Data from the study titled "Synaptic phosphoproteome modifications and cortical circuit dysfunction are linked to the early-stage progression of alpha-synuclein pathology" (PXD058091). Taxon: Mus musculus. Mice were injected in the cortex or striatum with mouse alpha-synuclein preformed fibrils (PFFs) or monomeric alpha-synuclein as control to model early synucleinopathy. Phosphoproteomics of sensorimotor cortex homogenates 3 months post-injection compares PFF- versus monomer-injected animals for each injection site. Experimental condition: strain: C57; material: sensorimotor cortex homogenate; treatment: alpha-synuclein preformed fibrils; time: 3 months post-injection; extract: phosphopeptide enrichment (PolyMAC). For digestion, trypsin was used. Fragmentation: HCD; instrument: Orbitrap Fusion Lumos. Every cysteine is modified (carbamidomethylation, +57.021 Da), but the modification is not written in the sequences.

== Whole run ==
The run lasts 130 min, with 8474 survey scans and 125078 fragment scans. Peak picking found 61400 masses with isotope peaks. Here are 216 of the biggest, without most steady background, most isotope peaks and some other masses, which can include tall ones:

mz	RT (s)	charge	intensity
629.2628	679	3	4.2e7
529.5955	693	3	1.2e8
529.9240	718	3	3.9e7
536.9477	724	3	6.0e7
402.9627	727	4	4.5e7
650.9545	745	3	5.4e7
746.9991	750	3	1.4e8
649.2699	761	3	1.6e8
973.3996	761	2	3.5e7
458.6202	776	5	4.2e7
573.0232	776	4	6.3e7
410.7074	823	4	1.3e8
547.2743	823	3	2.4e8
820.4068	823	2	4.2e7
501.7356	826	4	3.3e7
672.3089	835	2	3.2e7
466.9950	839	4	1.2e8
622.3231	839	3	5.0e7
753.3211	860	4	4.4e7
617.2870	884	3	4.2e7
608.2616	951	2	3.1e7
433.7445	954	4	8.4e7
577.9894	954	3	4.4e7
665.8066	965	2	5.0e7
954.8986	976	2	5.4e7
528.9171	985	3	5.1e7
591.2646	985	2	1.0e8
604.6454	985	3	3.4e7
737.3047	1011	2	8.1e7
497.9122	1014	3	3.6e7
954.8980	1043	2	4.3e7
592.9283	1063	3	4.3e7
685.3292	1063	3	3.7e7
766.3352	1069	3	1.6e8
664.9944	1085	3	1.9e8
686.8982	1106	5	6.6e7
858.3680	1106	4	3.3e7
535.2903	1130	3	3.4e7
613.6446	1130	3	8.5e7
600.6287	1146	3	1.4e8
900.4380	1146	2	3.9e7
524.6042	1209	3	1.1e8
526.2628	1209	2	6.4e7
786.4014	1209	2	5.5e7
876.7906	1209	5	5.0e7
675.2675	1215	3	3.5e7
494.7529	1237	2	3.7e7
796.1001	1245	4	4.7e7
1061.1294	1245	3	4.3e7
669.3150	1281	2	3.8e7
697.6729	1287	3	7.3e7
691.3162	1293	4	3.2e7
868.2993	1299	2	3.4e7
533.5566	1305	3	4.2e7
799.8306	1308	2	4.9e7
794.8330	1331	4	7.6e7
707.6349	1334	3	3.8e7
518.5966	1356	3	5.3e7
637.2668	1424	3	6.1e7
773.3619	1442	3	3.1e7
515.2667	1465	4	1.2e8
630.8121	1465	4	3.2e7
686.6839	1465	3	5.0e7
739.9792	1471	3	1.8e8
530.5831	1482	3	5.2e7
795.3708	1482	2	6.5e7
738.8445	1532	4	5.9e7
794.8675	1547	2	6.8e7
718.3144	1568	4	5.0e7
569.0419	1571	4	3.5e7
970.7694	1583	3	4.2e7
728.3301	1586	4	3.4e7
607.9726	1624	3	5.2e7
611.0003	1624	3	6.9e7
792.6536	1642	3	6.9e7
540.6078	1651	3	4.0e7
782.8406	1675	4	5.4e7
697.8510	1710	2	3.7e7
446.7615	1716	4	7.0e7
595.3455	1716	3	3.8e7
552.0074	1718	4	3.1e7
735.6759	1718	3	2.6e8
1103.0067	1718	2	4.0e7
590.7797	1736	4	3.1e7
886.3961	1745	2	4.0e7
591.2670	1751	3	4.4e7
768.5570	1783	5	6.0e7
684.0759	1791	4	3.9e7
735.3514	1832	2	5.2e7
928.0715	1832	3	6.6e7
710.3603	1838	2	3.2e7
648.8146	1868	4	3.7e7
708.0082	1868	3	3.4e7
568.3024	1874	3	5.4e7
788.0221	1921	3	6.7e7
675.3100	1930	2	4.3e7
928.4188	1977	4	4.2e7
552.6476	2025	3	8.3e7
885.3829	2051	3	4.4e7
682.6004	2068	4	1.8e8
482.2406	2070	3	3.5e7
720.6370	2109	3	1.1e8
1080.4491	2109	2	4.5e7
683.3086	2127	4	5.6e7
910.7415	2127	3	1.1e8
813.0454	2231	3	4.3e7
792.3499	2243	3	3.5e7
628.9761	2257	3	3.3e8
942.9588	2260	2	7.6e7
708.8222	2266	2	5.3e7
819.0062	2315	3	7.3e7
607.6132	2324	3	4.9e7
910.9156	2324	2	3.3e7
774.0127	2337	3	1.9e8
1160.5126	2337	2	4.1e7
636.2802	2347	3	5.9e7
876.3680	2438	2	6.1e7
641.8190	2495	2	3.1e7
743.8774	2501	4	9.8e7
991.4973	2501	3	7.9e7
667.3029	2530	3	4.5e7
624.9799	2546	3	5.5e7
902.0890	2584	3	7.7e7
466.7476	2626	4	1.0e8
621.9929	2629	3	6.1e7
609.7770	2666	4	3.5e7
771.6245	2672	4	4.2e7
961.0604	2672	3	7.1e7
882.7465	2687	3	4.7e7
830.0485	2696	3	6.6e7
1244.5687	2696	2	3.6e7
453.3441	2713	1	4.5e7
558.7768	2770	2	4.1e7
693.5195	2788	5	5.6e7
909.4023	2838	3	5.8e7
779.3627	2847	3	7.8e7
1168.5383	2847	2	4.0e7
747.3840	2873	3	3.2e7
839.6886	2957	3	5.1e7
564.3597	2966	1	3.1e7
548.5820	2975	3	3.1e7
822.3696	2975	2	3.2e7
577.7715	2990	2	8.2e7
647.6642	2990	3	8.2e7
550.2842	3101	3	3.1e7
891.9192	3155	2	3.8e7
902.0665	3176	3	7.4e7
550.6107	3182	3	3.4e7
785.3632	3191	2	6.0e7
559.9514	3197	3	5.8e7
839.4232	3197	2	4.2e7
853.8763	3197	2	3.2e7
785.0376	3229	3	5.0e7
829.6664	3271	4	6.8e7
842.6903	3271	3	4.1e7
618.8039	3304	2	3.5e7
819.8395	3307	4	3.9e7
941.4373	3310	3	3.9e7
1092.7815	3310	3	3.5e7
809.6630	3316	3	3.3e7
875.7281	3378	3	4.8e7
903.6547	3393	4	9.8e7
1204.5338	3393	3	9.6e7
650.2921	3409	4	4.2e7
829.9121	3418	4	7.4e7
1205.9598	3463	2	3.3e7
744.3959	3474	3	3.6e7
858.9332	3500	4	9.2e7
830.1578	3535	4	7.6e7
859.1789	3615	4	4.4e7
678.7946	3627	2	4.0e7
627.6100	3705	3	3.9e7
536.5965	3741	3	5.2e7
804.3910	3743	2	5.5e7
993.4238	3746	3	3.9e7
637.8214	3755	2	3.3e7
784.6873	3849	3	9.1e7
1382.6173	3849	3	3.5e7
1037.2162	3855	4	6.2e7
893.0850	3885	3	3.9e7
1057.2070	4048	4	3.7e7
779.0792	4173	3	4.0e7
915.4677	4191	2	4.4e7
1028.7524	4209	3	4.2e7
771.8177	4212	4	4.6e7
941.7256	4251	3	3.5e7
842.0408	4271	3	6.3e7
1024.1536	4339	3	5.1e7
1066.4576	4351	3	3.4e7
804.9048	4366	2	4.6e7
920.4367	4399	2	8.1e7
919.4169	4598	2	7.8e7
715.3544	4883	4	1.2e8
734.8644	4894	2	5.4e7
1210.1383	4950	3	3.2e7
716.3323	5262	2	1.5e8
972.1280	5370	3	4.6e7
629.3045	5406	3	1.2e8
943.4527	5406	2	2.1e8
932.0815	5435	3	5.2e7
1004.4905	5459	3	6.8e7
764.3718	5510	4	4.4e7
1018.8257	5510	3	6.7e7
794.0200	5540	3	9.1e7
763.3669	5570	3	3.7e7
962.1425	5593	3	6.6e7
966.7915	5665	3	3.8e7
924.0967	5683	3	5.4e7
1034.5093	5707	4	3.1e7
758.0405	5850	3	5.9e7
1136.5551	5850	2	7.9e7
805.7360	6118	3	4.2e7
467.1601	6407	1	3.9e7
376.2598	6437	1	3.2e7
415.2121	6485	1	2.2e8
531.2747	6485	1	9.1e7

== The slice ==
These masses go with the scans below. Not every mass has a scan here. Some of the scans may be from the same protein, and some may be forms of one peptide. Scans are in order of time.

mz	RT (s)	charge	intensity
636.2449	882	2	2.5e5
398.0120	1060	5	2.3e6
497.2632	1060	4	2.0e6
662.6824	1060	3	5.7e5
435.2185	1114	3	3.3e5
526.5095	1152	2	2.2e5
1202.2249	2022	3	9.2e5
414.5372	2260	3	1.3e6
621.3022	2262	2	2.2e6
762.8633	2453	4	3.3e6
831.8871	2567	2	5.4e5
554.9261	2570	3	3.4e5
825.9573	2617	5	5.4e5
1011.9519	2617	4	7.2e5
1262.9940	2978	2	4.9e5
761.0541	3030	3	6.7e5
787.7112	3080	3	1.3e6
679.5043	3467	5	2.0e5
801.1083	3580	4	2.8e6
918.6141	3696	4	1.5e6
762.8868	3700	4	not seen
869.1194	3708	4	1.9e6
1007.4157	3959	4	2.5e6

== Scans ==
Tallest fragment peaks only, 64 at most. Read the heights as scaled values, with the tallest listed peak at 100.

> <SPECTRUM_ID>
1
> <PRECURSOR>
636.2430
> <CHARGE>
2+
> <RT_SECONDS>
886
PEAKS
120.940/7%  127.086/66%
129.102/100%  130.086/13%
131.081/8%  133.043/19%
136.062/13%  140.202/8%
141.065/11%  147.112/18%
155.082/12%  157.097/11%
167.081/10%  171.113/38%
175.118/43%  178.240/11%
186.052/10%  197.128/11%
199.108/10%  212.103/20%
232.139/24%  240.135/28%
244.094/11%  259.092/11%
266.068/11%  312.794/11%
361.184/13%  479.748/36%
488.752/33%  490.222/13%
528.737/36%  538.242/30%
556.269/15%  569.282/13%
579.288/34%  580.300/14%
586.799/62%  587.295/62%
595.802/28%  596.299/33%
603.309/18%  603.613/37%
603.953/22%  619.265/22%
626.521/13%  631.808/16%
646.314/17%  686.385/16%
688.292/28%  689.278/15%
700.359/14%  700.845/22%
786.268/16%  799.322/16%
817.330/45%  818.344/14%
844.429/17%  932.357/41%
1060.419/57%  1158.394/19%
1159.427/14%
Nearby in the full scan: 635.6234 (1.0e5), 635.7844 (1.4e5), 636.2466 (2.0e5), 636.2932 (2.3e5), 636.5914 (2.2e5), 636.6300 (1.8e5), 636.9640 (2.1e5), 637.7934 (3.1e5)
Interpretation: LGADES(ph)EEEGR - 0.99
Fragment assignments: 171.113 [b2]; 175.118 [y1]; 232.139 [y2]; 244.094 [internal-GAD]; 361.184 [y3]; 490.222 [y4]; 619.265 [y5]; 688.292 [y6-98]; 786.268 [y6]; 817.330 [y7-98]; 932.357 [y8-98]; 1060.419 [y10-98]; 1158.394 [y10]

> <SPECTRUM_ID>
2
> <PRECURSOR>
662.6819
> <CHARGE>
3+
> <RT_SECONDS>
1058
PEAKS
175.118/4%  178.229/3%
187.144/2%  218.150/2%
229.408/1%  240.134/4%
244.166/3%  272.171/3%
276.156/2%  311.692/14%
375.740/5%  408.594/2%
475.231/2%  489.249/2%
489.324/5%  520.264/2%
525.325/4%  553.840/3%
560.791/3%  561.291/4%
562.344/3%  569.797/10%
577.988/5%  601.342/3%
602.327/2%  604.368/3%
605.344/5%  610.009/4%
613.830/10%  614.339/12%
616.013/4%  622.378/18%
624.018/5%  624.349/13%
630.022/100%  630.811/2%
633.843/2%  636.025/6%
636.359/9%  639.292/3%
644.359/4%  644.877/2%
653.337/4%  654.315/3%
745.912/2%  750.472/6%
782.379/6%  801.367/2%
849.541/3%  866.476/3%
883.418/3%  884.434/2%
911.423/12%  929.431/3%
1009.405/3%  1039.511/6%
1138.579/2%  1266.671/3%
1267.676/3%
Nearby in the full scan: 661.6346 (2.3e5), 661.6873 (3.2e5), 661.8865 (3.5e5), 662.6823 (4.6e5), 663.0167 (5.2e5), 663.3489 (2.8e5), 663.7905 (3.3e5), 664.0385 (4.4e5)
Interpretation: AGLREGS(ph)EEKVKPPRPR - 0.99
Fragment assignments: 175.118 [y1]; 272.171 [y2]; 311.692 [y5^2+]; 375.740 [y6^2+]; 489.324 [y8^2+]; 520.264 [b10-98^2+]; 525.325 [y4]; 553.840 [y9^2+]; 569.797 [b11-98^2+]; 622.378 [y5]; 630.022 [p-98^3+]; 633.843 [b12-98^2+]; 653.337 [b7-98]; 745.912 [y13-98^2+]; 750.472 [y6]; 782.379 [b8-98]; 849.541 [y7]; 911.423 [b9-98]; 1009.405 [b9]; 1039.511 [b10-98]; 1138.579 [b11-98]; 1266.671 [b12-98]; 1267.676 [b12-98 13C]

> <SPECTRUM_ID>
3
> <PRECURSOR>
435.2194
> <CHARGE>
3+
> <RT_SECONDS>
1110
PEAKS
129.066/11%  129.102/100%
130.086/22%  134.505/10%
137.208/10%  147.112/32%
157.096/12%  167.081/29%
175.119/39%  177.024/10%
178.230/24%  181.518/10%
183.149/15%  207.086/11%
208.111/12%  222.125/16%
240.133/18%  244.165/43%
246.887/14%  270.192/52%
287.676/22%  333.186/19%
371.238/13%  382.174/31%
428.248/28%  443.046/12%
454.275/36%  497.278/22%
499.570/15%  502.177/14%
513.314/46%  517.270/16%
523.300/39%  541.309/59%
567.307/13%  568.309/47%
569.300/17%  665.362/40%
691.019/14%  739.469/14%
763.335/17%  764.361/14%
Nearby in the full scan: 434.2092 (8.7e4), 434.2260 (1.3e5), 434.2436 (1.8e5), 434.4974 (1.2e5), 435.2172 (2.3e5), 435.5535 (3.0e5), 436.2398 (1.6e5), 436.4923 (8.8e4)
Interpretation: RLPSSPAS(ph)PSPK - 0.98
Fragment assignments: 129.102 [y1-18]; 130.086 [y1-17]; 147.112 [y1]; 157.096 [y3-18^2+]; 175.119 [b3-18^2+]; 244.165 [y2]; 270.192 [b2]; 333.186 [y7-98^2+]; 382.174 [y7^2+]; 428.248 [y4]; 454.275 [b4]; 513.314 [a5]; 523.300 [b5-18]; 541.309 [b5]; 568.309 [y6-98]; 665.362 [y7-98]; 763.335 [y7]

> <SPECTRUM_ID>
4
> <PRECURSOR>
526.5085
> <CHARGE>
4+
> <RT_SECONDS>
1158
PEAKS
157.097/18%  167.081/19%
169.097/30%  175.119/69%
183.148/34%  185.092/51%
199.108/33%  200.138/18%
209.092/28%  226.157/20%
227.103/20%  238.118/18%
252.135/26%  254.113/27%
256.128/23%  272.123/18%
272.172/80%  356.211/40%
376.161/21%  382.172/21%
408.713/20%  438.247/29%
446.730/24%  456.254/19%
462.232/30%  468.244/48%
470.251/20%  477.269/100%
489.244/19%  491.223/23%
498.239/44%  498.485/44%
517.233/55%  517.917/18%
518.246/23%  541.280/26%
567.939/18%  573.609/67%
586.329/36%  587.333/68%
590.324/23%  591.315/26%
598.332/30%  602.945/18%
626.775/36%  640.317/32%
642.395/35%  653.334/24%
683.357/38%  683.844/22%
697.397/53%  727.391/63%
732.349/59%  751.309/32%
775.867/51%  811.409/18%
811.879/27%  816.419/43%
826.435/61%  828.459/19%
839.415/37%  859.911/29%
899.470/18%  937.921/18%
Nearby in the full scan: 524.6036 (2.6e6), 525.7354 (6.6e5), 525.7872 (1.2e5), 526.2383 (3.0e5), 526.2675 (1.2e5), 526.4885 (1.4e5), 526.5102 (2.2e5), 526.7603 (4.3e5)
Interpretation: LPSSPASPSPKGT(ph)PEKASER - 0.60; or LPSSPASPS(ph)PKGTPEKASER - 0.25
Fragment assignments (first sequence): 175.119 [y1]; 183.148 [a2]; 238.118 [internal-SPA-18]; 254.113 [internal-PSS-18]; 256.128 [internal-SPA]; 272.123 [internal-PSS]; 408.713 [y7^2+]; 462.232 [y4]; 498.239 [y19^4+]; 573.609 [y16^3+]; 590.324 [y5]; 591.315 [y11-98^2+]; 683.357 [y13-98^2+]; 732.349 [y13^2+]; 775.867 [y14^2+]; 816.419 [y7]; 859.911 [y16^2+]; 899.470 [y8-98]

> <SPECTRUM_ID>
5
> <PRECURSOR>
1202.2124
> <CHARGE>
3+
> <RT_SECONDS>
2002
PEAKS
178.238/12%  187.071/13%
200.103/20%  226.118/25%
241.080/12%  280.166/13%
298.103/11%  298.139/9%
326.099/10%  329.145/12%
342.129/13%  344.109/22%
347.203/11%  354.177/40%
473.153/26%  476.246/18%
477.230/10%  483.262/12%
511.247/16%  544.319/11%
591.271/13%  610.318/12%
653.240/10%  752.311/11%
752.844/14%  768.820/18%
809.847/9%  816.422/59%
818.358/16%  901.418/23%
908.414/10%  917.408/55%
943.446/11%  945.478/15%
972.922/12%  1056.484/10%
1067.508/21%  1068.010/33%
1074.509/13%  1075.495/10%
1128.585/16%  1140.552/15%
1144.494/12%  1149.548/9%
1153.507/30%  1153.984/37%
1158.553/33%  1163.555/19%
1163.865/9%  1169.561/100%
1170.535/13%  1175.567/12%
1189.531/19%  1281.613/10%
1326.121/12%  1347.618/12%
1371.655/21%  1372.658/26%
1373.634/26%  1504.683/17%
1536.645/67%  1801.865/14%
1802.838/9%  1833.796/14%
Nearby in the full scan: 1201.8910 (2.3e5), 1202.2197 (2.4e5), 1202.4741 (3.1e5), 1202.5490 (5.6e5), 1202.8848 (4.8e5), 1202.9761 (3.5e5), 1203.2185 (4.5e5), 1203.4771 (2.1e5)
Interpretation: AQEET(ph)PQQPEAAAAVTTPVTPAGHSHPETNSNEK - 0.45; or AQEETPQQPEAAAAVTT(ph)PVTPAGHSHPETNSNEK - 0.10; or something else - 0.45
Fragment assignments (first sequence): 200.103 [b2]; 226.118 [internal-PAG]; 298.139 [internal-PEA]; 329.145 [b3]; 354.177 [internal-PQQ]; 477.230 [y4]; 511.247 [internal-PEAAAA]; 591.271 [y5]; 752.844 [y14^2+]; 901.418 [y17^2+]; 943.446 [y18-17^2+]; 1149.548 [y23-18^2+]; 1158.553 [y23^2+]; 1169.561 [p-98^3+]; 1504.683 [y14]; 1801.865 [y17]; 1802.838 [b18-98]

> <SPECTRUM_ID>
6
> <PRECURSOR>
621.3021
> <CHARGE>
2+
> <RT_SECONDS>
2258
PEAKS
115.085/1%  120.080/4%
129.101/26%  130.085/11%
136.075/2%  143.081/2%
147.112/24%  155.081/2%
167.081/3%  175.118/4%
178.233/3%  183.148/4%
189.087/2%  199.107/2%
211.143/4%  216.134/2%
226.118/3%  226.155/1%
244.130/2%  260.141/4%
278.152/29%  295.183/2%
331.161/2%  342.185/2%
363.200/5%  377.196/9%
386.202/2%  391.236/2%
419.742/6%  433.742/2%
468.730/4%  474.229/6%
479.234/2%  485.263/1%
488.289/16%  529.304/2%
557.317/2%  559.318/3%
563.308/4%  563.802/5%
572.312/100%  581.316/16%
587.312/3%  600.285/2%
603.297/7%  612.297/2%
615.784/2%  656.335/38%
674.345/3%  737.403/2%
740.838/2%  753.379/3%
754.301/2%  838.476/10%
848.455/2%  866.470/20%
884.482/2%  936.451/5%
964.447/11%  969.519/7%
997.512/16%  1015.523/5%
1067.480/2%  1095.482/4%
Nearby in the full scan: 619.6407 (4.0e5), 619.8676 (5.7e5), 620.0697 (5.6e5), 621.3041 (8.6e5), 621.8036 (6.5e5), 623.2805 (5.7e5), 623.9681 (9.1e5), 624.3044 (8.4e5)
Interpretation: STERLS(ph)PLMK - 0.99
Fragment assignments: 129.101 [y1-18]; 130.085 [y1-17]; 147.112 [y1]; 183.148 [internal-PL-28]; 189.087 [b2]; 211.143 [internal-PL]; 260.141 [y2-18]; 278.152 [y2]; 342.185 [internal-PLM]; 377.196 [b7-98^2+]; 391.236 [y3]; 433.742 [b8-98^2+]; 474.229 [b4]; 488.289 [y4]; 559.318 [a5]; 572.312 [p-98^2+]; 587.312 [b5]; 612.297 [p-18^2+]; 656.335 [b6-98]; 753.379 [b7-98]; 866.470 [b8-98]; 936.451 [a8]; 964.447 [b8]; 997.512 [b9-98]; 1095.482 [b9]

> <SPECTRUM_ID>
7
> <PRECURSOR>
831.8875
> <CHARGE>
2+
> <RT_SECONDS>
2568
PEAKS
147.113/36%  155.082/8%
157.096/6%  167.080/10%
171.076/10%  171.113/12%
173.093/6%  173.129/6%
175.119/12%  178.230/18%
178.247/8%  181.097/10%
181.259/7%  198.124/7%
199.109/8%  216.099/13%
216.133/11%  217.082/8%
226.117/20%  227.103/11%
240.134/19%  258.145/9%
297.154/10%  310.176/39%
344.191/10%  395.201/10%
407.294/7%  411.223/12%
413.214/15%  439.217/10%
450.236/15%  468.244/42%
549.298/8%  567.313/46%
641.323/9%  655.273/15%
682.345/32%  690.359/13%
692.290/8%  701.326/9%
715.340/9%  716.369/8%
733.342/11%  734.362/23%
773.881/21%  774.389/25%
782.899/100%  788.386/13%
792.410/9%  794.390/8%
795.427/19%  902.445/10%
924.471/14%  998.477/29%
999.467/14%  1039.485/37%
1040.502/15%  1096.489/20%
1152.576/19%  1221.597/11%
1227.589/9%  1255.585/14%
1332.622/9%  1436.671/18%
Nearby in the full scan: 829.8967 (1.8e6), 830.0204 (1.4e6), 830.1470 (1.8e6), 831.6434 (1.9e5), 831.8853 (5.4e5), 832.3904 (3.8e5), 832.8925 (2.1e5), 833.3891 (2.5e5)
Interpretation: KSQS(ph)IDEIDVGTYK - 0.99
Fragment assignments: 147.113 [y1]; 157.096 [internal-VG]; 198.124 [b2-18]; 199.109 [b2-17]; 216.099 [internal-SQ]; 216.133 [b2]; 240.134 [internal-VGT-18]; 258.145 [internal-VGT]; 310.176 [y2]; 344.191 [b3]; 411.223 [y3]; 413.214 [b4-98]; 450.236 [y4-18]; 468.244 [y4]; 549.298 [y5-18]; 567.313 [y5]; 641.323 [b6-98]; 682.345 [y6]; 782.899 [p-98^2+]; 795.427 [y7]; 924.471 [y8]; 998.477 [b9-98]; 1039.485 [y9]; 1152.576 [y10]; 1221.597 [y11-98]; 1436.671 [y13-98]

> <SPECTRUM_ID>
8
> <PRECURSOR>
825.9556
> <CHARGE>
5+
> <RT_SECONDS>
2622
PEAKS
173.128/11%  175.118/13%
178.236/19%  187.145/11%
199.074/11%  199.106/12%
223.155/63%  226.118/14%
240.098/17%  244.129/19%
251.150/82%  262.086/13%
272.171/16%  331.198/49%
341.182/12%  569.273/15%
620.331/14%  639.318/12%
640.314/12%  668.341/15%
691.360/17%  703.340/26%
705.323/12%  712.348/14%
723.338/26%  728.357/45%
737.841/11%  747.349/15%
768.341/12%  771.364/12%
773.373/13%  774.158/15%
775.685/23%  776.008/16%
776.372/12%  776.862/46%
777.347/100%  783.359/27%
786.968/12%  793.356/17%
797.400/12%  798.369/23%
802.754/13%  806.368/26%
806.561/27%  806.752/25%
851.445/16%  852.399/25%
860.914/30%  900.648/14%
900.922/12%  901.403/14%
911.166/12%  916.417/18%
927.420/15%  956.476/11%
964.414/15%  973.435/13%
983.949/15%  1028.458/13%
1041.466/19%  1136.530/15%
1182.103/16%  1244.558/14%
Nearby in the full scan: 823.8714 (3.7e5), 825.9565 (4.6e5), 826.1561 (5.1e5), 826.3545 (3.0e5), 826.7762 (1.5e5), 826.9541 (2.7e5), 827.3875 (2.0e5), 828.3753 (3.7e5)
Interpretation: HLTQQDTRPAEQSLDMDDKDYSEADGLS(ph)ERTT(ph)PSK picked at isotope +1 - 0.40; or HLTQQDTRPAEQSLDMDDKDYSEADGLSERT(ph)T(ph)PSK picked at isotope +1 - 0.15; or HLTQQDTRPAEQSLDMDDKDYSEADGLS(ph)ERT(ph)TPSK picked at isotope +1 - 0.10; or HLTQQDTRPAEQSLDMDDKDYS(ph)EADGLSERTT(ph)PSK picked at isotope +1 - 0.05; or something else - 0.30
Fragment assignments (first sequence): 223.155 [a2]; 251.150 [b2]; 331.198 [y3]; 569.273 [y10-98^2+]; 639.318 [b11^2+]; 703.340 [b12^2+]; 705.323 [b6-18]; 723.338 [b6]; 775.685 [b20^3+]; 806.368 [b7-18]; 852.399 [b15-17^2+]; 860.914 [b15^2+]; 973.435 [y17-98^2+]; 983.949 [b17^2+]; 1041.466 [b18^2+]; 1244.558 [b21^2+]

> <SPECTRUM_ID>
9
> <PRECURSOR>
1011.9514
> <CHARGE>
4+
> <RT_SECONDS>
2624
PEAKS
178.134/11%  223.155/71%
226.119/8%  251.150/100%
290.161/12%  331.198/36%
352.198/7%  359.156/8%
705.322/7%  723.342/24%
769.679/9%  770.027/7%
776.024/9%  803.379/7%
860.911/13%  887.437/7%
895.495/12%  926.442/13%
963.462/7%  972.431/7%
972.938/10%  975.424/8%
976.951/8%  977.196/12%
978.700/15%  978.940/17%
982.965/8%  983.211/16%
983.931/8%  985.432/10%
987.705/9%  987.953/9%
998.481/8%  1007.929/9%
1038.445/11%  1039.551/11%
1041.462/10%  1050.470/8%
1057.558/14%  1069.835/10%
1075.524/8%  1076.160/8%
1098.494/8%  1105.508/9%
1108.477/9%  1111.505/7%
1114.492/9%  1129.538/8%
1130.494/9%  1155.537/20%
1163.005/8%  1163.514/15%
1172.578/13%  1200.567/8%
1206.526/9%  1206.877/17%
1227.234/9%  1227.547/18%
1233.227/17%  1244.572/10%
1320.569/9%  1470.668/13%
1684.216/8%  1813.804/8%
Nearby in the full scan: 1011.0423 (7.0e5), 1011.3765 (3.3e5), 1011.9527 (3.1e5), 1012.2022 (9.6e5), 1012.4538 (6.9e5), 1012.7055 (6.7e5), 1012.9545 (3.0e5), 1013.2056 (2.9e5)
Interpretation: HLTQQDTRPAEQSLDMDDKDYSEADGLSERTT(ph)PSK - 0.45; or HLTQQDTRPAEQSLDMDDKDYSEADGLS(ph)ERTTPSK - 0.25; or HLTQQDTRPAEQSLDMDDKDYSEADGLSERT(ph)TPSK - 0.20
Fragment assignments (first sequence): 223.155 [a2]; 251.150 [b2]; 331.198 [y3]; 352.198 [b3]; 359.156 [internal-DDK]; 705.322 [b6-18]; 723.342 [b6]; 860.911 [b15^2+]; 926.442 [b16^2+]; 963.462 [b8-17]; 975.424 [b17-17^2+]; 985.432 [y8]; 1041.462 [b18^2+]; 1057.558 [y10-98]; 1105.508 [b19^2+]; 1155.537 [y10]; 1163.005 [b20^2+]; 1163.514 [b20^2+ 13C]; 1172.578 [y11-98]; 1244.572 [b21^2+]; 1320.569 [y23^2+]; 1470.668 [y13]

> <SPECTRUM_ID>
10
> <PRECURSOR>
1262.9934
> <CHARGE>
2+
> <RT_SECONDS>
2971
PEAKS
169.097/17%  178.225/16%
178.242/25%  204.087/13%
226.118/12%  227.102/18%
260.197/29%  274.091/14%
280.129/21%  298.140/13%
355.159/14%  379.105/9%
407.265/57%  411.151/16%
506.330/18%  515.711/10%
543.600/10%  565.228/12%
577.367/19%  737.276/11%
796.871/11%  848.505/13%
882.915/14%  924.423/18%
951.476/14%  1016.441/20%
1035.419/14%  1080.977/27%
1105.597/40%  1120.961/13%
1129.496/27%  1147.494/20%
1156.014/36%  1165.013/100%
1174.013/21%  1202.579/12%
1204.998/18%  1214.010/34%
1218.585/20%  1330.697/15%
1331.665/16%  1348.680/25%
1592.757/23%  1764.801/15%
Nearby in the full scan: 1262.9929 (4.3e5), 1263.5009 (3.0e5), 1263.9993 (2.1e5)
Interpretation: APES(ph)DT(ph)GDEDQDQERDAVFLK - 0.99
Fragment assignments: 169.097 [b2]; 227.102 [internal-PE]; 260.197 [y2]; 280.129 [b3-18]; 298.140 [b3]; 407.265 [y3]; 506.330 [y4]; 577.367 [y5]; 796.871 [y13^2+]; 848.505 [y7]; 882.915 [y15^2+]; 924.423 [y16-98^2+]; 1105.597 [y9]; 1214.010 [p-98^2+]; 1330.697 [y11-18]; 1331.665 [y11-17]; 1348.680 [y11]; 1592.757 [y13]; 1764.801 [y15]

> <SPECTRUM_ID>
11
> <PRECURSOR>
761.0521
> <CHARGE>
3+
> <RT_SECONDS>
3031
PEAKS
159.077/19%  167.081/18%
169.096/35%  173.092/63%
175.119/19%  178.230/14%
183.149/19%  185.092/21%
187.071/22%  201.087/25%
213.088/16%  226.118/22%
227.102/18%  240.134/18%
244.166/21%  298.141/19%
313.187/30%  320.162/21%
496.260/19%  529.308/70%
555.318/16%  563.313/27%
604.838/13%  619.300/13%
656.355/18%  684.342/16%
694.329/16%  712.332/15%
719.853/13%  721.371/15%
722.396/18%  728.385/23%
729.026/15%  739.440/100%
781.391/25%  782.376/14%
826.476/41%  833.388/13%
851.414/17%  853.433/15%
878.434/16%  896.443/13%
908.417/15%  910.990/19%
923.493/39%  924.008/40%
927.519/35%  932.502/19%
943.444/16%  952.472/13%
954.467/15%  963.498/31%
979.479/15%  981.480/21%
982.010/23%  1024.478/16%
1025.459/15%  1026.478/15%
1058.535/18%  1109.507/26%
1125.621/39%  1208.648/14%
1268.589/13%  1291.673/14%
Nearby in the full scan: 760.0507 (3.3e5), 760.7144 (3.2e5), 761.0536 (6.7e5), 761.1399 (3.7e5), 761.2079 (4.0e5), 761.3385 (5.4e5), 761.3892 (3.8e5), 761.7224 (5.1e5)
Interpretation: TAFPSKLETT(ph)PTTSPLPERK - 0.80; or TAFPS(ph)KLETTPTTSPLPERK - 0.05; or something else - 0.15
Fragment assignments (first sequence): 173.092 [b2]; 313.187 [y5-17^2+]; 320.162 [b3]; 529.308 [y4]; 563.313 [y10^2+]; 604.838 [y11-98^2+]; 656.355 [internal-PSKLET]; 728.385 [p-98^3+]; 739.440 [y6]; 826.476 [y7]; 927.519 [y8]; 932.502 [y17-98^2+]; 1058.535 [b10-98]; 1125.621 [y10]; 1208.648 [y11-98]

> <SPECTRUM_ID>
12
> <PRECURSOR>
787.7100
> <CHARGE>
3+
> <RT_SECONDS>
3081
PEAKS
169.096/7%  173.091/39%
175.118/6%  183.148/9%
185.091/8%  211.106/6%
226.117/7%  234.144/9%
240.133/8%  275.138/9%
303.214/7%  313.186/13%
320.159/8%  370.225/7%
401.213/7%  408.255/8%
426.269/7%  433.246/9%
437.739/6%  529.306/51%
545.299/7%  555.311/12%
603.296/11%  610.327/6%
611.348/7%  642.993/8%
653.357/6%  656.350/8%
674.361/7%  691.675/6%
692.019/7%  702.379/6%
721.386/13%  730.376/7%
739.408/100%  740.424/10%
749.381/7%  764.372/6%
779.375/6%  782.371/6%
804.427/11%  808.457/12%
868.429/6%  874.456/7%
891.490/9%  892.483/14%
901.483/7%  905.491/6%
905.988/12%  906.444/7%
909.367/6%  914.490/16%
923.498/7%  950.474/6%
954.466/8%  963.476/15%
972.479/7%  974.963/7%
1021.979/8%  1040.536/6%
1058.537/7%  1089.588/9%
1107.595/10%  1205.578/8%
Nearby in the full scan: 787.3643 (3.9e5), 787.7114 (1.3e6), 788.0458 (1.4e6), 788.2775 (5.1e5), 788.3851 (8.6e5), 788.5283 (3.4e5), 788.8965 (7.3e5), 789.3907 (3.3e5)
Interpretation: TAFPSKLETT(ph)PTTS(ph)PLPERK - 0.70; or TAFPSKLET(ph)TPTTS(ph)PLPERK - 0.15; or something else - 0.15
Fragment assignments (first sequence): 173.091 [b2]; 303.214 [y2]; 313.186 [y5-17^2+]; 320.159 [b3]; 370.225 [y6^2+]; 426.269 [internal-PSKL]; 437.739 [b8^2+]; 529.306 [y4]; 555.311 [internal-PSKLE]; 603.296 [y10^2+]; 808.457 [y7-98]; 874.456 [b8]; 906.444 [y7]; 972.479 [y17-98^2+]; 1058.537 [b10-98]; 1107.595 [y10-98]; 1205.578 [y10]

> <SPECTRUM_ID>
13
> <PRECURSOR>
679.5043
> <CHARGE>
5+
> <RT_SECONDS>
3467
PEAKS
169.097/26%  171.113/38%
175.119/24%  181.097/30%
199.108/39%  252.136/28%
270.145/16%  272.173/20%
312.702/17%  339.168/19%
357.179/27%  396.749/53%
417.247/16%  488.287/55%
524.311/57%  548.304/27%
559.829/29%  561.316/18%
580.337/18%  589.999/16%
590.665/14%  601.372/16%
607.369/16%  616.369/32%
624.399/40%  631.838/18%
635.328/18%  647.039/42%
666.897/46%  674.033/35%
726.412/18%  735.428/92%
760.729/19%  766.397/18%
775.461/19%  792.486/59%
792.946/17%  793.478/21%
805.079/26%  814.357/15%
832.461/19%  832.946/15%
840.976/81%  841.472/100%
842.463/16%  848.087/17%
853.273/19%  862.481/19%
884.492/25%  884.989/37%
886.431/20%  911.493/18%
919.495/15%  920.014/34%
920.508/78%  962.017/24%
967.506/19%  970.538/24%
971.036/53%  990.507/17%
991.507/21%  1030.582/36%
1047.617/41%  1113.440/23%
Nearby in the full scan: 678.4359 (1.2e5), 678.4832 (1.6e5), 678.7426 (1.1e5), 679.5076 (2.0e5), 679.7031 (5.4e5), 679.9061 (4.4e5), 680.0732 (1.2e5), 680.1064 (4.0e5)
Interpretation: APES(ph)DTGDEDQDQERDAVFLKDNHLAIER - 0.60; or APESDT(ph)GDEDQDQERDAVFLKDNHLAIER - 0.30
Fragment assignments (first sequence): 169.097 [b2]; 175.119 [y1]; 270.145 [a3]; 417.247 [y3]; 488.287 [y4]; 548.304 [y9^2+]; 601.372 [y5]; 766.397 [y19^3+]; 853.273 [b8]; 967.506 [y8]

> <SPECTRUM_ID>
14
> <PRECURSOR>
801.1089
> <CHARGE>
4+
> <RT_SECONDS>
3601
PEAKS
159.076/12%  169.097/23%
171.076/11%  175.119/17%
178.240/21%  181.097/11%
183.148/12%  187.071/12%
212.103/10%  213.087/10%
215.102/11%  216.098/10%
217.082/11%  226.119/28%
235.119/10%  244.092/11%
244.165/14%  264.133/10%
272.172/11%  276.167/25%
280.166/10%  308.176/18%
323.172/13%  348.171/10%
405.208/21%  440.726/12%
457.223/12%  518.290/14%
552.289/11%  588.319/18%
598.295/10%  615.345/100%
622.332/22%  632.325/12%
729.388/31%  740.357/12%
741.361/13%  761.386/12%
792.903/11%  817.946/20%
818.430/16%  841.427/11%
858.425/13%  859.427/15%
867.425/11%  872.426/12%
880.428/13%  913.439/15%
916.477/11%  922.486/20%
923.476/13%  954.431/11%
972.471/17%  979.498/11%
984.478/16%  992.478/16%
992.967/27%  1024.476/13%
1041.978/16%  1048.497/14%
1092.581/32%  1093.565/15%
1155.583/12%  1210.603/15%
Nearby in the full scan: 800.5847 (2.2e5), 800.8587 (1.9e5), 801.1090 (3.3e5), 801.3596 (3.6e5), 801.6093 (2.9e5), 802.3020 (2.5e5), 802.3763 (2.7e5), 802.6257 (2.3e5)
Interpretation: VDNSSLTGESEPQTRS(ph)PDFTNENPLETR picked at isotope +1 - 0.65; or VDNSSLTGESEPQT(ph)RSPDFTNENPLETR picked at isotope +1 - 0.10; or something else - 0.25
Fragment assignments (first sequence): 175.119 [y1]; 215.102 [b2]; 276.167 [y2]; 308.176 [y5^2+]; 405.208 [y3]; 518.290 [y4]; 615.345 [y5]; 729.388 [y6]; 858.425 [y7]; 859.427 [y7 13C]; 972.471 [y8]; 992.478 [y17-98^2+]

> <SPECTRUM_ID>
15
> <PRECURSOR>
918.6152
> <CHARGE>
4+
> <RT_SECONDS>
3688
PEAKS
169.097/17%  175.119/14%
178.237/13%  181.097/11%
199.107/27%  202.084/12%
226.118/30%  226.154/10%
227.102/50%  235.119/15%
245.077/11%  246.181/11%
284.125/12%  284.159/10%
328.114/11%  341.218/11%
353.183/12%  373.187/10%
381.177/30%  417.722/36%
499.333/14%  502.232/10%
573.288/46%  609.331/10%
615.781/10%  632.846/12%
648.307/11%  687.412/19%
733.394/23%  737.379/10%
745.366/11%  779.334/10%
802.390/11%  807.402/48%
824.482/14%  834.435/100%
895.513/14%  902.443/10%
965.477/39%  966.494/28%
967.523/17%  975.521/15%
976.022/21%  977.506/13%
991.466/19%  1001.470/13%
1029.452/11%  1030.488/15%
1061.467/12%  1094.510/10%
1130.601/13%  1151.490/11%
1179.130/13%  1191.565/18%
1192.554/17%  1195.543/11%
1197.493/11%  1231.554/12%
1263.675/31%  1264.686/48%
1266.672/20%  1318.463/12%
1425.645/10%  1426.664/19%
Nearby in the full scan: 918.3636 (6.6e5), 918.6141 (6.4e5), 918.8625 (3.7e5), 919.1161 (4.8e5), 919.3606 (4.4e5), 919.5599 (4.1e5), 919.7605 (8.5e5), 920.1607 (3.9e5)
Interpretation: GPSS(ph)QEDESGGLEDS(ph)PDRGACSTPEMPQFESVK picked at isotope +1 - 0.20; or GPS(ph)SQEDESGGLEDS(ph)PDRGACSTPEMPQFESVK picked at isotope +1 - 0.20; or GPSSQEDES(ph)GGLEDS(ph)PDRGACSTPEMPQFESVK picked at isotope +1 - 0.10; or GPSS(ph)QEDESGGLEDSPDRGACST(ph)PEMPQFESVK picked at isotope +1 - 0.05; or something else - 0.45
Fragment assignments (first sequence): 202.084 [internal-SGG]; 246.181 [y2]; 373.187 [internal-PQF]; 417.722 [y7^2+]; 502.232 [internal-PQFE]; 609.331 [y5]; 737.379 [y6]; 834.435 [y7]; 965.477 [y8]; 1094.510 [y9]; 1191.565 [y10]; 1231.554 [y22-98^2+]

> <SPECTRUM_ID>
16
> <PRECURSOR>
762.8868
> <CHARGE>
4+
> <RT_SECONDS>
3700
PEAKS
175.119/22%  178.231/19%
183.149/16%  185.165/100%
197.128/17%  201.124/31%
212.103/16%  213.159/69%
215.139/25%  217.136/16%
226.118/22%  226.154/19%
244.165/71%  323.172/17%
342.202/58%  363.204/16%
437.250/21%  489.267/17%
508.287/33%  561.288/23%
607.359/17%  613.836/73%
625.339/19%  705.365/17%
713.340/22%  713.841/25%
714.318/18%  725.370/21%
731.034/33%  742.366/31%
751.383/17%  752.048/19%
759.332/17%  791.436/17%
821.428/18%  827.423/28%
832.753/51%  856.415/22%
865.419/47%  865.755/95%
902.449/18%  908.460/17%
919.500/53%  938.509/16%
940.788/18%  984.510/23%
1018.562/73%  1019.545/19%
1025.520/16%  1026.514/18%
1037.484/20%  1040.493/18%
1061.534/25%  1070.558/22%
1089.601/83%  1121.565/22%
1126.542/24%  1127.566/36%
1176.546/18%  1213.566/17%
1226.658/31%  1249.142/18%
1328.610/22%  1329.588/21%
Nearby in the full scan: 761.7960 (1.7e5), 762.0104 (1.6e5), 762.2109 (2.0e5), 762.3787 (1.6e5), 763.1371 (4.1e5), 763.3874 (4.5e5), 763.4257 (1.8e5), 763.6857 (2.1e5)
Interpretation: IVEIPFNSTNKY(ph)QLSIHKNPNASEPK - 0.55; or IVEIPFNSTNKYQLS(ph)IHKNPNASEPK - 0.15; or IVEIPFNS(ph)TNKYQLSIHKNPNASEPK - 0.10; or IVEIPFNST(ph)NKYQLSIHKNPNASEPK - 0.05
Fragment assignments (first sequence): 185.165 [a2]; 213.159 [b2]; 226.154 [y2-18]; 244.165 [y2]; 342.202 [b3]; 561.288 [y10^2+]; 742.366 [y7]; 856.415 [y8]; 865.419 [y22^3+]; 865.755 [y22^3+ 13C]; 984.510 [y9]; 1121.565 [y10]

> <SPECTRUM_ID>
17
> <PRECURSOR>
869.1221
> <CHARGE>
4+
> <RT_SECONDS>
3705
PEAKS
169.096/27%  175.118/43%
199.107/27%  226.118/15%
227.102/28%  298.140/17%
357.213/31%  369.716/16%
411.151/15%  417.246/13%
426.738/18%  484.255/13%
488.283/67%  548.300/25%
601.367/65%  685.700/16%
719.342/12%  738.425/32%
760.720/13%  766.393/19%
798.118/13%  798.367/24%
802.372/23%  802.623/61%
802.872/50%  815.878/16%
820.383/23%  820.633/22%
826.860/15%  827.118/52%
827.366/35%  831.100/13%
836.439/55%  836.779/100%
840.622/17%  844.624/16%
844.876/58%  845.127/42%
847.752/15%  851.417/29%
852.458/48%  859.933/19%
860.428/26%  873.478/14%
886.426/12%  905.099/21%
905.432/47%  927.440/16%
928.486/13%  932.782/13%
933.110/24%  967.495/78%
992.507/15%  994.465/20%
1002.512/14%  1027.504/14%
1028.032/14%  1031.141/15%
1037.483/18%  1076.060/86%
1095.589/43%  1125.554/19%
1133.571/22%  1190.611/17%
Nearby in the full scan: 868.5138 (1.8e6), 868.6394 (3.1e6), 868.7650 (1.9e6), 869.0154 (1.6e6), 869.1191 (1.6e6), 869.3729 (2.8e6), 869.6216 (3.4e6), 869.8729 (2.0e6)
Interpretation: APES(ph)DT(ph)GDEDQDQERDAVFLKDNHLAIER - 0.90
Fragment assignments: 169.096 [b2]; 175.118 [y1]; 298.140 [b3]; 357.213 [internal-LKD]; 369.716 [y6^2+]; 417.246 [y3]; 426.738 [y7^2+]; 484.255 [y8^2+]; 488.283 [y4]; 548.300 [y9^2+]; 601.367 [y5]; 738.425 [y6]; 766.393 [y19^3+]; 844.624 [p-98^4+]; 844.876 [p-98^4+ 13C]; 845.127 [p-98^4+ 13C2]; 847.752 [y21^3+]; 905.099 [y23^3+]; 905.432 [y23^3+ 13C]; 967.495 [y8]; 1076.060 [y18-18^2+]; 1095.589 [y9]

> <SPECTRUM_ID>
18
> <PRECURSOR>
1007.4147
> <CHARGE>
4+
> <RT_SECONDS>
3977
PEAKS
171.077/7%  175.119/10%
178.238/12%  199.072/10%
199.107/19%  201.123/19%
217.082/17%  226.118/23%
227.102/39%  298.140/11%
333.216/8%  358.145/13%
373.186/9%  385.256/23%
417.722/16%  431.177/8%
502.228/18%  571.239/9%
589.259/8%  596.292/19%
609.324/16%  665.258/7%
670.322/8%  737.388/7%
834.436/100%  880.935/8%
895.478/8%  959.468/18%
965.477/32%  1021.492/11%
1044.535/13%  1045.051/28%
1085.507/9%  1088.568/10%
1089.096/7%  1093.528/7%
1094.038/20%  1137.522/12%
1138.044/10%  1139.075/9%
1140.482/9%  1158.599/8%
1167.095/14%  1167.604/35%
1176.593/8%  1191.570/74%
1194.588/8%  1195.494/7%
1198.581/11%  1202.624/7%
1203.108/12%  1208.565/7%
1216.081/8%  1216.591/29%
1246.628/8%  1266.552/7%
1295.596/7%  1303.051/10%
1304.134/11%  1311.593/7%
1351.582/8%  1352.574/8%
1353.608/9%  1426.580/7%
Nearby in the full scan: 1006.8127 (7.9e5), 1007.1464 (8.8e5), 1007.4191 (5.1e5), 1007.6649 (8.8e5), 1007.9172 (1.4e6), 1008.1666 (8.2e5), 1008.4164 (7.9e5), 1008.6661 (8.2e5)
Interpretation: DLKGPS(ph)SQEDESGGLEDS(ph)PDRGACSTPEMPQFESVK - 0.20; or DLKGPSS(ph)QEDESGGLEDS(ph)PDRGACSTPEMPQFESVK - 0.15; or DLKGPSSQEDES(ph)GGLEDS(ph)PDRGACSTPEMPQFESVK - 0.05; or something else - 0.60
Fragment assignments (first sequence): 199.107 [b4-17^2+]; 201.123 [a2]; 333.216 [y3]; 358.145 [internal-PEM]; 373.186 [internal-PQF]; 417.722 [y7^2+]; 502.228 [internal-PQFE]; 589.259 [internal-PQFES]; 596.292 [y10^2+]; 609.324 [y5]; 737.388 [y6]; 834.436 [y7]; 965.477 [y8]; 1191.570 [y10]; 1195.494 [b23-98^2+]

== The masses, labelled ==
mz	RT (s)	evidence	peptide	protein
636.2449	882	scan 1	LGADES(ph)EEEGR	Nrdc
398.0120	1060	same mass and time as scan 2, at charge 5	AGLREGS(ph)EEKVKPPRPR	Epb41l1
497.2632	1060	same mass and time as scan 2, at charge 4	AGLREGS(ph)EEKVKPPRPR	Epb41l1
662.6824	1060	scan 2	AGLREGS(ph)EEKVKPPRPR	Epb41l1
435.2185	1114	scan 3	RLPSSPAS(ph)PSPK	Epb41l1
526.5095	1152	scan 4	LPSSPASPSPKGT(ph)PEKASER (site uncertain)	Epb41l1
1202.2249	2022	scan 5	AQEET(ph)PQQPEAAAAVTTPVTPAGHSHPETNSNEK (only a guess)	Epb41l1, if the peptide is right
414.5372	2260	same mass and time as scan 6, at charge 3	STERLS(ph)PLMK	Lrrc7
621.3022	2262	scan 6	STERLS(ph)PLMK	Lrrc7
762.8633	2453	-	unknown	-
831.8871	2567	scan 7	KSQS(ph)IDEIDVGTYK	Lrrc7
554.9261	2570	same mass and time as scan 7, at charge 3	KSQS(ph)IDEIDVGTYK	Lrrc7
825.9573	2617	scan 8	HLTQQDTRPAEQSLDMDDKDYSEADGLS(ph)ERTT(ph)PSK picked at isotope +1 (only a guess)	Epb41l1, if the peptide is right
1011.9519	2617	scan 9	HLTQQDTRPAEQSLDMDDKDYSEADGLSERTT(ph)PSK (site uncertain)	Epb41l1
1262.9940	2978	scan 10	APES(ph)DT(ph)GDEDQDQERDAVFLK	a variant or close relative of Epb41l1
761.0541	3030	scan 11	TAFPSKLETT(ph)PTTSPLPERK (site uncertain)	Lrrc7
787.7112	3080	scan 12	TAFPSKLETT(ph)PTTS(ph)PLPERK (site uncertain)	Lrrc7
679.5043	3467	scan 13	APES(ph)DTGDEDQDQERDAVFLKDNHLAIER (site uncertain)	a variant or close relative of Epb41l1
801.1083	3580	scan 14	VDNSSLTGESEPQTRS(ph)PDFTNENPLETR picked at isotope +1 (uncertain)	Atp1a1, if the peptide is right
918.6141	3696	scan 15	GPSS(ph)QEDESGGLEDS(ph)PDRGACSTPEMPQFESVK picked at isotope +1 (only a guess)	Epb41l1, if the peptide is right
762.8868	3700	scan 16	IVEIPFNSTNKY(ph)QLSIHKNPNASEPK (site uncertain)	Atp1a1
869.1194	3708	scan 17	APES(ph)DT(ph)GDEDQDQERDAVFLKDNHLAIER	a variant or close relative of Epb41l1
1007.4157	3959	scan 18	DLKGPS(ph)SQEDESGGLEDS(ph)PDRGACSTPEMPQFESVK (only a guess)	Epb41l1, if the peptide is right

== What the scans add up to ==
- Scans 2, 3, 4, 9, 10, 13 and 17: 6 peptides of Band 4.1-like protein 1 (Epb41l1, Q9Z2H5) or of its close relatives. Scans 5, 8, 15 and 18 may belong here too.
- Scans 6, 7, 11 and 12: 3 peptides of Leucine-rich repeat-containing protein 7 (Lrrc7, Q80TE7). These scans cover residues 856-875, 928-937 and 946-959 of its 1490 residues.